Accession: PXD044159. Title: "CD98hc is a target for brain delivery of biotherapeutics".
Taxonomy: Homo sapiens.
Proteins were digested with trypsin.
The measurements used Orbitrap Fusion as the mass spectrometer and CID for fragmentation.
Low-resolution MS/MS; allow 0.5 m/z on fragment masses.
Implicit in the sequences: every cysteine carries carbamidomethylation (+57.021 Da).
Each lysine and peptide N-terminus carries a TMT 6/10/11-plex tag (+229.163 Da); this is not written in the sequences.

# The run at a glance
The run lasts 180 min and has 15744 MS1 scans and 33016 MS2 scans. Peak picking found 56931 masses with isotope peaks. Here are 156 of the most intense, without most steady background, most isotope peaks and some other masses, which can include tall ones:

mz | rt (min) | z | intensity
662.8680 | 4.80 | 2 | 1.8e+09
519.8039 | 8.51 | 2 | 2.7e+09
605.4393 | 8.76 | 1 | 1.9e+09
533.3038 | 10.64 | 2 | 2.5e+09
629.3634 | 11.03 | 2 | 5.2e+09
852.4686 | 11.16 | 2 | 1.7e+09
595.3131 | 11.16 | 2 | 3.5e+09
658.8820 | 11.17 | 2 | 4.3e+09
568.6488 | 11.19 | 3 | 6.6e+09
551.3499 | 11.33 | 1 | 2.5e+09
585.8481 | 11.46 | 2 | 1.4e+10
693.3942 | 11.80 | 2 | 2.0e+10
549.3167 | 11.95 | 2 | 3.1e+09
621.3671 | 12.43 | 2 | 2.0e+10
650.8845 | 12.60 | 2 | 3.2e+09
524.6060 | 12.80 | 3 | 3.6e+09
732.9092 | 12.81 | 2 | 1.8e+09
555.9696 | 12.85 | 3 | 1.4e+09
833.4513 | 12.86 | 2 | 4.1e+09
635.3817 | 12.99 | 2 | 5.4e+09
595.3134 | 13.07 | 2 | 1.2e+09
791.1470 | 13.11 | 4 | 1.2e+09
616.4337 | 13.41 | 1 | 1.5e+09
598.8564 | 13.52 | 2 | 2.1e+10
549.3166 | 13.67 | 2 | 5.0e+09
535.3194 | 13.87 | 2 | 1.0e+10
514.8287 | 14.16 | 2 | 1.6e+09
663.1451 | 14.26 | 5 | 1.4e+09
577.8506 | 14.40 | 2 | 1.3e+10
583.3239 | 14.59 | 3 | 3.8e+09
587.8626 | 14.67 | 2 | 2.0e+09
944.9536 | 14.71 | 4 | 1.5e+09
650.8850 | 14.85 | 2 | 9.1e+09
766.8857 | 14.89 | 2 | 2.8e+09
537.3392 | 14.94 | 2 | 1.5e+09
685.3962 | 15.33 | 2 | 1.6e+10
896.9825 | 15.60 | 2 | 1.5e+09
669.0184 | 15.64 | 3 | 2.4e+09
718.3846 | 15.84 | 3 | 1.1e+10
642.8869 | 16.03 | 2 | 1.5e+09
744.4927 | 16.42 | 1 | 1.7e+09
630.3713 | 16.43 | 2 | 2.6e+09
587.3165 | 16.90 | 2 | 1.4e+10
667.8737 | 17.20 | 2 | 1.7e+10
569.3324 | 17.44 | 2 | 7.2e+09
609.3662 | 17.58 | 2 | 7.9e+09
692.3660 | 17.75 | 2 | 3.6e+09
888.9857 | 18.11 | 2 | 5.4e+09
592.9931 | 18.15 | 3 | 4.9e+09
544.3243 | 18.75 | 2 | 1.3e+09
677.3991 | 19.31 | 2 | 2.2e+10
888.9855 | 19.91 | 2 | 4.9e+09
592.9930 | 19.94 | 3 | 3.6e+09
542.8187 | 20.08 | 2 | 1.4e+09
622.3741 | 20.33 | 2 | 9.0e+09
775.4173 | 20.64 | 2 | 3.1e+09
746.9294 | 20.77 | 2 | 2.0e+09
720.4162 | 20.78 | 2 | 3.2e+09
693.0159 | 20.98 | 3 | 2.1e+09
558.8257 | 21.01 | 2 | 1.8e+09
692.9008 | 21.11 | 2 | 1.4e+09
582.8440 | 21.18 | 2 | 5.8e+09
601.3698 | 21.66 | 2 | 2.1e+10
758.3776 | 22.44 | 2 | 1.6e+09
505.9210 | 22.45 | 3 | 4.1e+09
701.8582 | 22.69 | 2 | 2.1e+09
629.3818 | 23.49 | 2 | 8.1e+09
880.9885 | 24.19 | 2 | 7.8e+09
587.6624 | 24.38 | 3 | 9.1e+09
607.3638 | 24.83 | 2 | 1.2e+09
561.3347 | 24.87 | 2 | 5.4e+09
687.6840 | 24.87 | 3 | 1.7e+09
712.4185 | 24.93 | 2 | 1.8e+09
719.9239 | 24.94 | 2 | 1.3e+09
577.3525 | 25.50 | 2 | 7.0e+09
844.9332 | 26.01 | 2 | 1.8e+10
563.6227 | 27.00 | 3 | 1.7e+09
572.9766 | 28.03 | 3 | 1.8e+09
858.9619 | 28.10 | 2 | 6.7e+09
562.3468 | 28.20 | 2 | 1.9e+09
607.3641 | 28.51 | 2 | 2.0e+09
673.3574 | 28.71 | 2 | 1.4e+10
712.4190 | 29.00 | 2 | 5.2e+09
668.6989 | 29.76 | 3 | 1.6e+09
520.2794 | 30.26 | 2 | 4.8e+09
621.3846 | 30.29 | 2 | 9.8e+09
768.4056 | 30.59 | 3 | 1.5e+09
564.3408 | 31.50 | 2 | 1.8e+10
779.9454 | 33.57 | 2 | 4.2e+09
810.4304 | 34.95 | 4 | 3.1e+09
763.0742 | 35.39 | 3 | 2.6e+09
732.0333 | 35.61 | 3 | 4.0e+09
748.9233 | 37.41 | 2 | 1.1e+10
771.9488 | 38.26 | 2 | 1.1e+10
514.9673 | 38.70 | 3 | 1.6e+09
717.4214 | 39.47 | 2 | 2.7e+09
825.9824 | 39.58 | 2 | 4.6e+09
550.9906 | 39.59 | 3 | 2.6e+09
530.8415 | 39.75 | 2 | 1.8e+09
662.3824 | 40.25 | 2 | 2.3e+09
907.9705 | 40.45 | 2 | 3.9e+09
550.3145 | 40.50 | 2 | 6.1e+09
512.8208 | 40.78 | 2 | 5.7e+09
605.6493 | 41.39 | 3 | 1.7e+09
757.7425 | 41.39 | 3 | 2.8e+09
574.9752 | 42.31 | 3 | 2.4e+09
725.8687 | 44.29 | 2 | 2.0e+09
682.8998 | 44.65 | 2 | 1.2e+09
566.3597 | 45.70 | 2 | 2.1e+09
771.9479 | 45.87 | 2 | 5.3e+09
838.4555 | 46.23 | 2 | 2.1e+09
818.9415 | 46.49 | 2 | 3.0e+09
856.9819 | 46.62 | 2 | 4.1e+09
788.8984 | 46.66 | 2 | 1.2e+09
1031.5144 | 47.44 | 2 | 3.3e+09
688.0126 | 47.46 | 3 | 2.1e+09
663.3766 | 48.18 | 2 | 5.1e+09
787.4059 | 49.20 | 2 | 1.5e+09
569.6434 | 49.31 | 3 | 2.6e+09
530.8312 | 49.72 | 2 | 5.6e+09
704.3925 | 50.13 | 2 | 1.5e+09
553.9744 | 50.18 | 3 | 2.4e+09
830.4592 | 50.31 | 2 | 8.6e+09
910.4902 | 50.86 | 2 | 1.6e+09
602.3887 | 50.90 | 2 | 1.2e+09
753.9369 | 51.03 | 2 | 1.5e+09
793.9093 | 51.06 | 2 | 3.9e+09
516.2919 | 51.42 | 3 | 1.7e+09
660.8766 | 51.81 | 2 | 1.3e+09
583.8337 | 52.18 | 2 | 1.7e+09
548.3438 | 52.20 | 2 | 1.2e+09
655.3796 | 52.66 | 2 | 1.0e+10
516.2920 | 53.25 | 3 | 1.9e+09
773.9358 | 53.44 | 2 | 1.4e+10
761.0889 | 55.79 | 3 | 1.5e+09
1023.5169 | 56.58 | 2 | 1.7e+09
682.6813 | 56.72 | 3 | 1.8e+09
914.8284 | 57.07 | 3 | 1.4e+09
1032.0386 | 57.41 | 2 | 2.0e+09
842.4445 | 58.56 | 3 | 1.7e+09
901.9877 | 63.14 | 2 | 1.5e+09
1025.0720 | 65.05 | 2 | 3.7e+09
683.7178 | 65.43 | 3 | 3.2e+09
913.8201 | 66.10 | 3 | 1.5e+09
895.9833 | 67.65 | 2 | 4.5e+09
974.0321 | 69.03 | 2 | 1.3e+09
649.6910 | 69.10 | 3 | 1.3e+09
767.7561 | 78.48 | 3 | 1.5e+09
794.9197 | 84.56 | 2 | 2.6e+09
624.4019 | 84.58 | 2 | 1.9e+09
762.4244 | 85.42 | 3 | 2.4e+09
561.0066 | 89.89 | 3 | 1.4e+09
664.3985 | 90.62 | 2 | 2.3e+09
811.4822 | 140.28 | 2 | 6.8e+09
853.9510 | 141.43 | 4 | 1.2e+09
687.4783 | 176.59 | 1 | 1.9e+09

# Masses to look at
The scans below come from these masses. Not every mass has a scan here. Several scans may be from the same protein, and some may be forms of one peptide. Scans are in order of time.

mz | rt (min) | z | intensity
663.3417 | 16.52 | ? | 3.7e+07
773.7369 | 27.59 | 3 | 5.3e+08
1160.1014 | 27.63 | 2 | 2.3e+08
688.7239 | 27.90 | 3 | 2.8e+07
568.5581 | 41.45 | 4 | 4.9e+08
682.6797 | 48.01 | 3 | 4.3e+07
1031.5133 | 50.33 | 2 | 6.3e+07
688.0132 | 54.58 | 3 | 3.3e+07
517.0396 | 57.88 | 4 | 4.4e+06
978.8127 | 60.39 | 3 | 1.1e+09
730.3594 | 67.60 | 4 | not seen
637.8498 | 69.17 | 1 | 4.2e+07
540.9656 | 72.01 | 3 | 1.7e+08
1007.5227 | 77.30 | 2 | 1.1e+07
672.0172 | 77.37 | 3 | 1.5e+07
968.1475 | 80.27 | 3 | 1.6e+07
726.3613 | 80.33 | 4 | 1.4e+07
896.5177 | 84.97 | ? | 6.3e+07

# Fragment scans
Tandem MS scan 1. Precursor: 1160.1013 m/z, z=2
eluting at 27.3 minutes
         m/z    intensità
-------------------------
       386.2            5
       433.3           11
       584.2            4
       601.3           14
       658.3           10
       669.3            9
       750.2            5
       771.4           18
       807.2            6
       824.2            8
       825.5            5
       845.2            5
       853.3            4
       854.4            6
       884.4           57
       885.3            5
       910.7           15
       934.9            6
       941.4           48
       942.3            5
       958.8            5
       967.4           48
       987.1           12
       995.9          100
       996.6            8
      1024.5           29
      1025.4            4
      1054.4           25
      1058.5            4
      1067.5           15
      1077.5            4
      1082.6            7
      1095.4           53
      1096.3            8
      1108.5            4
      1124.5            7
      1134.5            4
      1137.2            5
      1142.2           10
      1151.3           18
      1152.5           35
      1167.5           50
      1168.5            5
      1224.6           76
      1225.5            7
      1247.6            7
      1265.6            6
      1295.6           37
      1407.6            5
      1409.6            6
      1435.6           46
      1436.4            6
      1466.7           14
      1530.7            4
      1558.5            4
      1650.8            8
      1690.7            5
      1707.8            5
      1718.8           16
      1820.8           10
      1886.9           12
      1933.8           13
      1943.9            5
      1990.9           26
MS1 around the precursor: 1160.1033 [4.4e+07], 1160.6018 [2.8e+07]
Ion assignments:
y2 433.3
y4 601.3
y5 658.3
y6 771.4
y7 884.4
y8 941.4
y9 1054.4
y10 1167.5
y11 1224.6
y12 1295.6
y13 1409.6
y14 1466.7
y16 1650.8
y17 1707.8
y17 2+ 854.4
y18 1820.8
y18 2+ 910.7
y19 1933.8
y19 2+ 967.4
y20 1990.9
y20 2+ 995.9
b2 386.2
b5 669.3
b7 853.3
b9 1024.5
b10 1095.4
b11 1152.5
b12 1265.6
b14 1435.6
b17 1718.8
b19 1886.9
b20 1943.9
y20-H2O 2+ 987.1
b10-H2O 1077.5
b11-H2O 1134.5
b12-H2O 1247.6
b15-H2O 1530.7
a7 825.5
a10 1067.5
a11 1124.5
a14 1407.6
precursor-H2O 2+ 1151.3
y7 isotope 885.3
y8 isotope 942.3
b9 isotope 1025.4
b10 isotope 1096.3
y10 isotope 1168.5
y11 isotope 1225.5
Peptide: VGP[Oxidation]P[Oxidation]GPSGNAGP[Oxidation]P[Oxidation]GP[Oxidation]P[Oxidation]GPAGK
Estimated probability: 90%
Other candidates: n/a
From: Collagen alpha-1(I) chain (COL1A1, P02452)

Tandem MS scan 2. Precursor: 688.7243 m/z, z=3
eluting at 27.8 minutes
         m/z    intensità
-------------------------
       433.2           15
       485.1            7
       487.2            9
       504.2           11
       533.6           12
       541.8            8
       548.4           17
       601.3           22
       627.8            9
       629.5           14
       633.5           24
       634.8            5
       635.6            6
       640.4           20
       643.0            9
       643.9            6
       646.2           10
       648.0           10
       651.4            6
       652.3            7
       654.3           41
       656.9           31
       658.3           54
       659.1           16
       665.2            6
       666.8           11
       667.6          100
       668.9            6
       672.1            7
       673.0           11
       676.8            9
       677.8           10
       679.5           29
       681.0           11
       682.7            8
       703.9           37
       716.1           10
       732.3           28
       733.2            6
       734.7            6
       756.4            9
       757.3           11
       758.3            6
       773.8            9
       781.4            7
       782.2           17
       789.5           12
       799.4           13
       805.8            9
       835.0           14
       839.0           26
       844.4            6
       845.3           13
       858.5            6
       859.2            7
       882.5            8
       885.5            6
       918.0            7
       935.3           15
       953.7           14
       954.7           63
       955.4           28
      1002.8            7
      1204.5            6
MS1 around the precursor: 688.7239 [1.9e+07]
Ion assignments:
y2 433.2
y3 504.2
y4 601.3
y5 658.3
y6 757.3
y8 885.5
y10 2+ 548.4
y12 2+ 633.5
y15 2+ 789.5
y17 2+ 882.5
b3 487.2
b6 799.4
b8 2+ 485.1
b9 2+ 533.6
b12 2+ 654.3
b13 2+ 703.9
b14 2+ 732.3
y5-H2O 640.4
y5 isotope 659.1
y6 isotope 758.3
Peptide: AGERGVP[Oxidation]GPP[Oxidation]GAVGPAGK
Estimated probability: 65%
Other candidates: AGERGVP[Oxidation]GP[Oxidation]PGAVGPAGK (5%); something else (30%)
These differ only in where the modification sits.
From: Collagen alpha-1(I) chain (COL1A1, P02452), if the peptide is right

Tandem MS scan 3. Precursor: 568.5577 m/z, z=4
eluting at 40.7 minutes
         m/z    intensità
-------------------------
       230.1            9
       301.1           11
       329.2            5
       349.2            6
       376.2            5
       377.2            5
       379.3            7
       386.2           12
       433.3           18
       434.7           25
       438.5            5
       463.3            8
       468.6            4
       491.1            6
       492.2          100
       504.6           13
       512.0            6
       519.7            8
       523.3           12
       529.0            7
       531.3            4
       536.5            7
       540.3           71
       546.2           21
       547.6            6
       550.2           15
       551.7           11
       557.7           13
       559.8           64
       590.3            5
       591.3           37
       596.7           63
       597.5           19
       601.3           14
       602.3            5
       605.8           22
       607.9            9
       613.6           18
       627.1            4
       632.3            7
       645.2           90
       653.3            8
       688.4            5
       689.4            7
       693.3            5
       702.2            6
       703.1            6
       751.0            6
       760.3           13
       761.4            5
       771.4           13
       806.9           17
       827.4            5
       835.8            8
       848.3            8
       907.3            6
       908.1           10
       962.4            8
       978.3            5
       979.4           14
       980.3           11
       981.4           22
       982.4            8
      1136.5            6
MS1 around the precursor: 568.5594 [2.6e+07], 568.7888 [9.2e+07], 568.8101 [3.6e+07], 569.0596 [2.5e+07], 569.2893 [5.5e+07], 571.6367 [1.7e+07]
Against scan 1, this peptide measures about 47.99 Da lighter. The peaks in common include scan 1's b2, y2, y4 and y6.
Ion assignments:
y1 376.2
y2 433.3
y4 601.3
y6 771.4
y7 2+ 434.7
y8 2+ 463.3
y9 2+ 519.7
y11 2+ 596.7
y12 2+ 632.3
y13 2+ 689.4
b1 329.2
b2 386.2
b5 653.3
b10 2+ 540.3
b11 1136.5
b15 2+ 751.0
b17 2+ 835.8
b10-H2O 2+ 531.3
b11-H2O 2+ 559.8
b14-H2O 2+ 693.3
a1 or y4 2+ 301.1
y4 isotope 602.3
Peptide: VGPP[Oxidation]GPSGNAGPP[Oxidation]GPP[Oxidation]GPAGK
Estimated probability: 65%
Other candidates: something else (35%)
From: Collagen alpha-1(I) chain (COL1A1, P02452), if the peptide is right

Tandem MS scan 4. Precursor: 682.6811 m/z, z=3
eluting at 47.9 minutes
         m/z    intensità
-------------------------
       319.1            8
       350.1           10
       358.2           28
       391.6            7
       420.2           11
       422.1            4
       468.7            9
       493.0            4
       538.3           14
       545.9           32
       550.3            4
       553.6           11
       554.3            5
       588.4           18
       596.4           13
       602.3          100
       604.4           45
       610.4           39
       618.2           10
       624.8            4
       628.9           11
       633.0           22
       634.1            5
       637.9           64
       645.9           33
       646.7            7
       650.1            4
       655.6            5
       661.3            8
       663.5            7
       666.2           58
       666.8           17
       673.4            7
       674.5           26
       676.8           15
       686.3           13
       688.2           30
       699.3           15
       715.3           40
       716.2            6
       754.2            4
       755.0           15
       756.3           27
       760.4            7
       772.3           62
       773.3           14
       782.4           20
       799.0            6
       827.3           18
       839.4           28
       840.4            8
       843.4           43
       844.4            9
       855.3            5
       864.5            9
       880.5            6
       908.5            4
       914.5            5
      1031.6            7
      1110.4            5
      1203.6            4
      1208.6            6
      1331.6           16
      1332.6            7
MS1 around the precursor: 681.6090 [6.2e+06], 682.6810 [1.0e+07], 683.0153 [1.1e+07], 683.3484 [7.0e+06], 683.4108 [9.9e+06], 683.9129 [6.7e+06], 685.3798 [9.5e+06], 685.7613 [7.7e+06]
Ion assignments:
y3 319.1
y6 618.2
y7 715.3
y7 2+ 358.2
y8 772.3
y9 843.4
y9 2+ 422.1
y12 1110.4
y13 2+ 604.4
y14 2+ 633.0
y19 2+ 880.5
b4 554.3
b6 782.4
b7 839.4
b7 2+ 420.2
b8 2+ 468.7
b10 2+ 545.9
b11 1203.6
b11 2+ 602.3
b12 2+ 637.9
b13 1331.6
b13 2+ 666.2
b17 2+ 864.5
b12-H2O 2+ 628.9
b17-H2O 2+ 855.3
precursor-H2O 3+ 676.8
y7 isotope 716.2
y8 isotope 773.3
b7 isotope 840.4
y9 isotope 844.4
b13 isotope 1332.6
Peptide: GPP[Oxidation]GPMGPPGLAGPP[Oxidation]GESGR
Estimated probability: 45%
Other candidates: GPPGPM[Oxidation]GPPGLAGPP[Oxidation]GESGR (15%); GPPGP[Oxidation]MGPPGLAGPP[Oxidation]GESGR (10%); something else (30%)
These differ only in where the modification sits.
From: Collagen alpha-1(I) chain (COL1A1, P02452), if the peptide is right

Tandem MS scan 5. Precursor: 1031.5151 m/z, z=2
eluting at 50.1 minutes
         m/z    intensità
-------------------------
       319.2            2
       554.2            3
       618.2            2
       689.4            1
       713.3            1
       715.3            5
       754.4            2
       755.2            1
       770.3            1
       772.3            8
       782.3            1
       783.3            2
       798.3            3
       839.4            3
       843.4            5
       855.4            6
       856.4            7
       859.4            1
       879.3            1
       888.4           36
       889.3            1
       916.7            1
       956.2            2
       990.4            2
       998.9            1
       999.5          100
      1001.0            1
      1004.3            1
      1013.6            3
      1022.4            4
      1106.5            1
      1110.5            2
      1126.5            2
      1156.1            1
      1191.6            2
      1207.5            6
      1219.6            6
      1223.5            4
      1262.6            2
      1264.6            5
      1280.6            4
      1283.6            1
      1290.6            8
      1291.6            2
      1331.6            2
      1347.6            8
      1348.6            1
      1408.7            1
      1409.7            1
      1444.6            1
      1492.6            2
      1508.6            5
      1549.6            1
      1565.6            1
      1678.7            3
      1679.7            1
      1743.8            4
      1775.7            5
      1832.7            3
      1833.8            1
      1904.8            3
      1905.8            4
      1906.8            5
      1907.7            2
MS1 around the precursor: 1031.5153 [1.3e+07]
Ion assignments:
y3 319.2
y6 618.2
y7 715.3
y8 772.3
y9 843.4
y11 1013.6
y13 1223.5
y14 1280.6
y16 1508.6
y18 1678.7
y19 1775.7
y19 2+ 888.4
b4 554.2
b6 782.3
b7 839.4
b11 1219.6
b12 1290.6
b13 1347.6
b14 1444.6
b17 1743.8
precursor-H2O 2+ 1022.4
b12 isotope 1291.6
b13 isotope 1348.6
y18 isotope 1679.7
Peptide: GPP[Oxidation]GPMGPP[Oxidation]GLAGPP[Oxidation]GESGR
Estimated probability: 60%
Other candidates: GPP[Oxidation]GPM[Oxidation]GPPGLAGPP[Oxidation]GESGR (5%); something else (35%)
These differ only in where the modification sits.
From: Collagen alpha-1(I) chain (COL1A1, P02452), if the peptide is right

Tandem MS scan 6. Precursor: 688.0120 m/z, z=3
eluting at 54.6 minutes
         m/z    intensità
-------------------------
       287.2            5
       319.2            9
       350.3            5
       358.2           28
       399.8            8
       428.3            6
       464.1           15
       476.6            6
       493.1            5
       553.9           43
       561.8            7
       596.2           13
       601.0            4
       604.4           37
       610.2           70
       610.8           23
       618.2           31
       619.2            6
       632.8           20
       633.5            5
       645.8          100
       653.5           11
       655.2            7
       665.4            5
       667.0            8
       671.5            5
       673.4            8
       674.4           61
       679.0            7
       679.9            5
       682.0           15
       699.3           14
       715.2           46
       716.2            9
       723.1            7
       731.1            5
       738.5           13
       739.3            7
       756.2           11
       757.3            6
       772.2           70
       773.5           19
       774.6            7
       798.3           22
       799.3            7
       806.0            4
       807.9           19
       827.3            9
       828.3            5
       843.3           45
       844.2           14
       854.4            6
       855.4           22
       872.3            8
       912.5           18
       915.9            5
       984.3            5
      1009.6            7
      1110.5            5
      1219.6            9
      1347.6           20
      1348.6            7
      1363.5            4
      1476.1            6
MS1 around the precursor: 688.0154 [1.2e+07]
Ion assignments:
y3 319.2
y6 618.2
y7 715.2
y7 2+ 358.2
y8 772.2
y9 843.3
y12 1110.5
y13 2+ 604.4
y14 2+ 632.8
b1 287.2
b6 798.3
b7 855.4
b10 2+ 553.9
b11 1219.6
b11 2+ 610.2
b12 2+ 645.8
b13 1347.6
b13 2+ 674.4
b16 2+ 807.9
b17 2+ 872.3
b18 2+ 915.9
b13-H2O 2+ 665.4
a7 827.3
precursor-H2O 3+ 682.0
y6 isotope 619.2
y7 isotope 716.2
b6 isotope 799.3
y9 isotope 844.2
b13 isotope 1348.6
Peptide: GPP[Oxidation]GPM[Oxidation]GPPGLAGPP[Oxidation]GESGR
Estimated probability: 30%
Other candidates: GPP[Oxidation]GP[Oxidation]MGPPGLAGPP[Oxidation]GESGR (20%); GP[Oxidation]P[Oxidation]GPMGPPGLAGPP[Oxidation]GESGR (15%); something else (35%)
These differ only in where the modification sits.
From: Collagen alpha-1(I) chain (COL1A1, P02452), if the peptide is right

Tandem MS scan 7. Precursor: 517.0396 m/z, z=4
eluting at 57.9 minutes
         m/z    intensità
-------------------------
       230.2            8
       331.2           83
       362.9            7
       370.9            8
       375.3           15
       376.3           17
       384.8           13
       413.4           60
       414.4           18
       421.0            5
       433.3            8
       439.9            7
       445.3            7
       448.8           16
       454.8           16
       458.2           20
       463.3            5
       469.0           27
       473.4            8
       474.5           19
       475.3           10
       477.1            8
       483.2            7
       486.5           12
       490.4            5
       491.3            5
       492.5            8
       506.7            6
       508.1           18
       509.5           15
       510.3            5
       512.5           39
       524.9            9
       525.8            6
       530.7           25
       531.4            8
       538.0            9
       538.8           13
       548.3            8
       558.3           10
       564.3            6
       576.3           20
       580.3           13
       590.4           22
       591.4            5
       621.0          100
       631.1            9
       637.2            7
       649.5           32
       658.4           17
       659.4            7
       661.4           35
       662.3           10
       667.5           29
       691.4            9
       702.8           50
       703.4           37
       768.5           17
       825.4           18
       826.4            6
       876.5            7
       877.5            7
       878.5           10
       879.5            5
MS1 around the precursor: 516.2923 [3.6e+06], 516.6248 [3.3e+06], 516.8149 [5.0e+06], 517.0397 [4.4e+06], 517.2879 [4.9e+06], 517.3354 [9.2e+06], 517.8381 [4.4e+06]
Ion assignments:
y1 376.3
y2 491.3
y3 548.3
y4 661.4
y4 2+ 331.2
y9 2+ 508.1
y10 2+ 564.3
y11 2+ 621.0
y12 2+ 649.5
b4 558.3
b6 768.5
b7 825.4
b7 2+ 413.4
b13 2+ 667.5
b14 2+ 702.8
y3-NH3 531.4
b13-H2O 2+ 658.4
precursor-H2O 4+ 512.5
y4 isotope 662.3
b7 isotope 826.4
Peptide: GLTGPIGP[Oxidation]P[Oxidation]GPAGAP[Oxidation]GDK
Estimated probability: 60%
Other candidates: GLTGPIGPP[Oxidation]GP[Oxidation]AGAP[Oxidation]GDK (10%); something else (30%)
These differ only in where the modification sits.
From: Collagen alpha-1(I) chain (COL1A1, P02452), if the peptide is right

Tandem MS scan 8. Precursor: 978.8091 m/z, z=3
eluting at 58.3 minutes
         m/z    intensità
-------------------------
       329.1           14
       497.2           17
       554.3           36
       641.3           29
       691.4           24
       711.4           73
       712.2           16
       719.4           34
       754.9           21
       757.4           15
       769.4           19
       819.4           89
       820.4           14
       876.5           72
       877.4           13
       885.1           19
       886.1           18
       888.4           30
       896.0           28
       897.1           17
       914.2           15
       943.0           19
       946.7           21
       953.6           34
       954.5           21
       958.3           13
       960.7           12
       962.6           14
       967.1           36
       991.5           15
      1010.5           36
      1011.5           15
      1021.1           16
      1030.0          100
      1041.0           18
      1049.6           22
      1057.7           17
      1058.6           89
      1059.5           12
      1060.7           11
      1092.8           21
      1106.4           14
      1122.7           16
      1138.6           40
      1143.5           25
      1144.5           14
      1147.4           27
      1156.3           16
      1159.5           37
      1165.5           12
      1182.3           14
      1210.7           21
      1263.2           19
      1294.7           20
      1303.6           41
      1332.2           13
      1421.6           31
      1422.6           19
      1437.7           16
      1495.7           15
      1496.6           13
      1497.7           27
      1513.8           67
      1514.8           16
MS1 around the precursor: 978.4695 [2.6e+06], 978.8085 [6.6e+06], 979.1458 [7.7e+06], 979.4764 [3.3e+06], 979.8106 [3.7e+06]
Ion assignments:
y3 329.1
y5 497.2
y6 554.3
y7 641.3
y9 769.4
y11 953.6
y12 1010.5
y13 1138.6
y16 1421.6
y16 2+ 711.4
y17 2+ 754.9
y20 2+ 888.4
y23 2+ 1030.0
y24 2+ 1058.6
y25 2+ 1122.7
b5 691.4
b6 819.4
b7 876.5
b10 1159.5
b14 1513.8
b19 2+ 991.5
b23 2+ 1147.4
b27 2+ 1303.6
b28 2+ 1332.2
y23-H2O 2+ 1021.1
y24-H2O 2+ 1049.6
b14-H2O 1495.7
b25-H2O 2+ 1210.7
b27-H2O 2+ 1294.7
b6 isotope 820.4
b7 isotope 877.4
y11 isotope 954.5
y12 isotope 1011.5
y16 isotope 1422.6
b14-H2O isotope 1496.6
b14 isotope 1514.8
Peptide: GFSGLQGP[Oxidation]P[Oxidation]GPP[Oxidation]GSPGEQGPSGASGPAGPR
Estimated probability: 50%
Other candidates: GFSGLQGPP[Oxidation]GP[Oxidation]P[Oxidation]GSPGEQGPSGASGPAGPR (10%); something else (40%)
These differ only in where the modification sits.
From: Collagen alpha-1(I) chain (COL1A1, P02452), if the peptide is right

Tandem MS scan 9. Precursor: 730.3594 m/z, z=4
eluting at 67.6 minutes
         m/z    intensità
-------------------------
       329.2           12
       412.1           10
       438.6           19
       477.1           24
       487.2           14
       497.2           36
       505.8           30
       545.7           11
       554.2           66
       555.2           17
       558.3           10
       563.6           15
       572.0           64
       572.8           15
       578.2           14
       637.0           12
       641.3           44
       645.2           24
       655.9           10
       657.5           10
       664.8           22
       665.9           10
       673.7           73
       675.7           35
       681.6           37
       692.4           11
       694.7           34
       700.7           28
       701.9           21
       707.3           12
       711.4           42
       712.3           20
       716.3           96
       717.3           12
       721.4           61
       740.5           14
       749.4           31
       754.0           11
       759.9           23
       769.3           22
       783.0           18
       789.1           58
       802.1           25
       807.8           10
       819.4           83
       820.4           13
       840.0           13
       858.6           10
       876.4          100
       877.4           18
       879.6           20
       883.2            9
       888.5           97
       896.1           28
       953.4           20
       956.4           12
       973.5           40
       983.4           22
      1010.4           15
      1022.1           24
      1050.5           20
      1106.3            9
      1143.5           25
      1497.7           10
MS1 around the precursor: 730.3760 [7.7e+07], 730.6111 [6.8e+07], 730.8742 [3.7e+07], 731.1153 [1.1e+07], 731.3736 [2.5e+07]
Ion assignments:
y3 329.2
y5 497.2
y6 554.2
y7 641.3
y8 712.3
y9 769.3
y11 953.4
y11 2+ 477.1
y12 1010.4
y12 2+ 505.8
y16 2+ 711.4
y19 2+ 840.0
y20 2+ 888.5
y23 2+ 1022.1
y24 2+ 1050.5
b4 578.2
b6 819.4
b7 876.4
b10 1143.5
b14 1497.7
b14 2+ 749.4
b19 2+ 983.4
b8-NH3 956.4
b15-H2O 2+ 789.1
y22 2+ or b8 973.5
y6 isotope 555.2
b6 isotope 820.4
b7 isotope 877.4
Peptide: GFSGLQGPP[Oxidation]GPP[Oxidation]GSPGEQGPSGASGPAGPR
Estimated probability: 70%
Other candidates: something else (30%)
From: Collagen alpha-1(I) chain (COL1A1, P02452), if the peptide is right

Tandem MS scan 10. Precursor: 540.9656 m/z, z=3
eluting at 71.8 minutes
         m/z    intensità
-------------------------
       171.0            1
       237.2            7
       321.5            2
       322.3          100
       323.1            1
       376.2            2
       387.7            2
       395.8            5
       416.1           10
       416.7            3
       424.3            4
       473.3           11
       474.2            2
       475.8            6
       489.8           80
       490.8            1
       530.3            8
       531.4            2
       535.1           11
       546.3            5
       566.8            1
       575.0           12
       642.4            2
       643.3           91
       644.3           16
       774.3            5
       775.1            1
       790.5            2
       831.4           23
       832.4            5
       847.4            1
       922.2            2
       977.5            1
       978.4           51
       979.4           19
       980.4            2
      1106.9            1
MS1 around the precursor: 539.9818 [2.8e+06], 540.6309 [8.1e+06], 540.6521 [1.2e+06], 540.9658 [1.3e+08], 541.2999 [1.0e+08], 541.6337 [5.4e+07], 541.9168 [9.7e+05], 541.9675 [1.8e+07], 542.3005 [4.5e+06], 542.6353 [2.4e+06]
Ion assignments:
y1 376.2
y2 473.3
y2 2+ 237.2
y3 530.3
y5 790.5
y5 2+ 395.8
y6 847.4
y6 2+ 424.3
b6 774.3
b7 831.4
b9 2+ 546.3
b10 2+ 575.0
y4 2+ or b5 2+ 322.3
b2 or b7 2+ 416.1
y7 2+ or b8 2+ 489.8
y4 or b5 643.3
y7 or b8 978.4
precursor-H2O 3+ 535.1
y2 isotope 474.2
y3 isotope 531.4
b6 isotope 775.1
b7 isotope 832.4
Peptide: GQ[Deamidated]AGVMGFP[Oxidation]GPK
Estimated probability: 99%
Other candidates: n/a
From: Collagen alpha-1(I) chain (COL1A1, P02452)

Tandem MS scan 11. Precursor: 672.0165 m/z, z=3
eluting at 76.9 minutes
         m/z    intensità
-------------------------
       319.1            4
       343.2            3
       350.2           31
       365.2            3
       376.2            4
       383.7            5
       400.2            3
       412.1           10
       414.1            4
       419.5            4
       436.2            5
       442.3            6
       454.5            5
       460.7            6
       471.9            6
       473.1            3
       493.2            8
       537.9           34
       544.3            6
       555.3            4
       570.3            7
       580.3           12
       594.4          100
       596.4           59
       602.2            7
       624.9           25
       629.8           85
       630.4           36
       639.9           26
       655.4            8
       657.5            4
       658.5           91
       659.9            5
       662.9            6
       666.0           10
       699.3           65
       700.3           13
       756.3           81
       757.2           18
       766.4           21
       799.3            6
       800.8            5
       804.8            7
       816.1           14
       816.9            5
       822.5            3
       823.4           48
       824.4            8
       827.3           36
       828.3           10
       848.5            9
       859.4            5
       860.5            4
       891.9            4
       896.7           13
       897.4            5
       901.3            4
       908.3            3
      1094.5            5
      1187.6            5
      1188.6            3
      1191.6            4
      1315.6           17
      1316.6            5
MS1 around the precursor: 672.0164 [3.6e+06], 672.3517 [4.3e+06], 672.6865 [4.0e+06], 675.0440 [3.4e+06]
Ion assignments:
y3 319.1
y6 602.2
y7 699.3
y7 2+ 350.2
y8 756.3
y9 827.3
y9 2+ 414.1
y12 1094.5
y13 1191.6
y13 2+ 596.4
y14 2+ 624.9
y18 2+ 816.1
b6 766.4
b7 823.4
b7 2+ 412.1
b10 2+ 537.9
b11 1187.6
b11 2+ 594.4
b12 2+ 629.8
b13 1315.6
b13 2+ 658.5
b17 2+ 848.5
b18 2+ 891.9
precursor-H2O 3+ 666.0
y7 isotope 700.3
y8 isotope 757.2
b7 isotope 824.4
y9 isotope 828.3
b11 isotope 1188.6
b13 isotope 1316.6
Peptide: GPPGPMGPPGLAGPPGESGR
Estimated probability: 99%
Other candidates: n/a
From: Collagen alpha-1(I) chain (COL1A1, P02452)

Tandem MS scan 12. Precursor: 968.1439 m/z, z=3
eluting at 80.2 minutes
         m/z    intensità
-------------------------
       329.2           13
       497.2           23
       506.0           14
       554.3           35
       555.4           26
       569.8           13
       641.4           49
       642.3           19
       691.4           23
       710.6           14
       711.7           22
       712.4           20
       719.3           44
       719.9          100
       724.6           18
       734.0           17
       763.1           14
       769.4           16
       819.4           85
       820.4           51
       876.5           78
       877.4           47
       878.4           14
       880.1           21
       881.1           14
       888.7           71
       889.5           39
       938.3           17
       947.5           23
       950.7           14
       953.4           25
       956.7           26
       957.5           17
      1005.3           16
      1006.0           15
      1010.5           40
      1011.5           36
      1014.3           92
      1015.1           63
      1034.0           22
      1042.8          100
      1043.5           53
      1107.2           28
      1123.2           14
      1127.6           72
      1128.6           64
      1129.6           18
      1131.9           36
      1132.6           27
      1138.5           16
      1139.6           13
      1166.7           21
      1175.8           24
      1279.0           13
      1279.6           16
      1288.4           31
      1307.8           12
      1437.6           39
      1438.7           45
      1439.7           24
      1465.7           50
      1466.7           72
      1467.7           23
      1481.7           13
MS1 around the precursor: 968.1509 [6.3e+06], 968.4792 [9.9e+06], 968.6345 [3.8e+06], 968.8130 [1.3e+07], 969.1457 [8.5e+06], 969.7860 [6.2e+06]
Ion assignments:
y3 329.2
y5 497.2
y6 554.3
y7 641.4
y8 712.4
y9 769.4
y11 953.4
y12 1010.5
y12 2+ 506.0
y13 1138.5
y13 2+ 569.8
y16 1437.6
y16 2+ 719.3
y17 2+ 763.1
y20 2+ 888.7
y23 2+ 1014.3
y24 2+ 1042.8
b5 691.4
b6 819.4
b7 876.5
b10 1127.6
b14 1465.7
b23 2+ 1131.9
y7 isotope 642.3
b6 isotope 820.4
b7 isotope 877.4
b10 isotope 1128.6
y13 isotope 1139.6
Peptide: GFSGLQGPPGPPGSP[Oxidation]GEQGPSGASGPAGPR
Estimated probability: 70%
Other candidates: something else (30%)
From: Collagen alpha-1(I) chain (COL1A1, P02452), if the peptide is right

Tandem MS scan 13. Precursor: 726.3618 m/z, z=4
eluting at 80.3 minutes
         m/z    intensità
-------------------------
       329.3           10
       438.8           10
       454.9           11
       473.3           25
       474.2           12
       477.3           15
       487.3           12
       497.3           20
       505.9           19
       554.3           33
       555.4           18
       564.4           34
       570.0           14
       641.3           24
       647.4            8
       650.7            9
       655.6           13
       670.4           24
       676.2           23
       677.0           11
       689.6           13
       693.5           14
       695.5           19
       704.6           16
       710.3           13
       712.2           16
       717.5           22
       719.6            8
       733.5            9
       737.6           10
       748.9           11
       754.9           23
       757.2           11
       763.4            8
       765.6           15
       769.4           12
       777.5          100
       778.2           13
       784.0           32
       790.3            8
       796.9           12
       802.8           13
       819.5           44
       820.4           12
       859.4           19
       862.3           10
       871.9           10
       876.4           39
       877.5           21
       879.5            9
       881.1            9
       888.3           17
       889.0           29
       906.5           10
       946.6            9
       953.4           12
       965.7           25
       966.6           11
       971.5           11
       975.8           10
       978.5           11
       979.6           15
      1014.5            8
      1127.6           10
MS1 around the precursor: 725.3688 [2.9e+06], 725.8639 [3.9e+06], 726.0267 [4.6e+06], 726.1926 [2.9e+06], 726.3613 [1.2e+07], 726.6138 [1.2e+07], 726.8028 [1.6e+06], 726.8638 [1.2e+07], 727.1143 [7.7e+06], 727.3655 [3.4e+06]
Ion assignments:
y3 329.3
y5 497.3
y6 554.3
y7 641.3
y9 769.4
y11 953.4
y11 2+ 477.3
y12 2+ 505.9
y16 2+ 719.6
y22 2+ 965.7
b6 819.5
b7 876.4
b10 1127.6
b10 2+ 564.4
b6 isotope 820.4
b7 isotope 877.5
Peptide: GFSGLQGPPGPPGSP[Oxidation]GEQGPSGASGPAGPR
Estimated probability: 30%
Other candidates: GFSGLQGPPGPP[Oxidation]GSPGEQGPSGASGPAGPR (5%); something else (65%)
These differ only in where the modification sits.
From: Collagen alpha-1(I) chain (COL1A1, P02452), if the peptide is right

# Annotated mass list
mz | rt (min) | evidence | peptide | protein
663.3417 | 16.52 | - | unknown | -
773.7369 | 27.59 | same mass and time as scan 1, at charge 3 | VGP[Oxidation]P[Oxidation]GPSGNAGP[Oxidation]P[Oxidation]GP[Oxidation]P[Oxidation]GPAGK | COL1A1
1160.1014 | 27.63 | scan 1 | VGP[Oxidation]P[Oxidation]GPSGNAGP[Oxidation]P[Oxidation]GP[Oxidation]P[Oxidation]GPAGK | COL1A1
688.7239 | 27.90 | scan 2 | AGERGVP[Oxidation]GPP[Oxidation]GAVGPAGK (uncertain) | COL1A1, if the peptide is right
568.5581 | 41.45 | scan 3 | VGPP[Oxidation]GPSGNAGPP[Oxidation]GPP[Oxidation]GPAGK (uncertain) | COL1A1, if the peptide is right
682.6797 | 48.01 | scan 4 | GPP[Oxidation]GPMGPPGLAGPP[Oxidation]GESGR (only a guess) | COL1A1, if the peptide is right
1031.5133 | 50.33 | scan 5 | GPP[Oxidation]GPMGPP[Oxidation]GLAGPP[Oxidation]GESGR (uncertain) | COL1A1, if the peptide is right
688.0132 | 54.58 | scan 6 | GPP[Oxidation]GPM[Oxidation]GPPGLAGPP[Oxidation]GESGR (only a guess) | COL1A1, if the peptide is right
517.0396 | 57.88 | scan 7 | GLTGPIGP[Oxidation]P[Oxidation]GPAGAP[Oxidation]GDK (uncertain) | COL1A1, if the peptide is right
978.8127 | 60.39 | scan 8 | GFSGLQGP[Oxidation]P[Oxidation]GPP[Oxidation]GSPGEQGPSGASGPAGPR (uncertain) | COL1A1, if the peptide is right
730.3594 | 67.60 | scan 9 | GFSGLQGPP[Oxidation]GPP[Oxidation]GSPGEQGPSGASGPAGPR (uncertain) | COL1A1, if the peptide is right
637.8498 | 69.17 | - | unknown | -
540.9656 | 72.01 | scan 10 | GQ[Deamidated]AGVMGFP[Oxidation]GPK | COL1A1
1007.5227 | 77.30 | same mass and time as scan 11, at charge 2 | GPPGPMGPPGLAGPPGESGR | COL1A1
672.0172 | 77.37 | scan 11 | GPPGPMGPPGLAGPPGESGR | COL1A1
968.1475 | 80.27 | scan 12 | GFSGLQGPPGPPGSP[Oxidation]GEQGPSGASGPAGPR (uncertain) | COL1A1, if the peptide is right
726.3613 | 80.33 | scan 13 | GFSGLQGPPGPPGSP[Oxidation]GEQGPSGASGPAGPR (only a guess) | COL1A1, if the peptide is right
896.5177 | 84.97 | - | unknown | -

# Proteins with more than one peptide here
- Scans 1, 10 and 11: 3 peptides of Collagen alpha-1(I) chain (COL1A1, P02452). These scans cover residues 575-586, 883-903 and 995-1014 of its 1464 residues. Scans 2, 3, 4, 5, 6, 7, 8, 9, 12 and 13 may belong here too.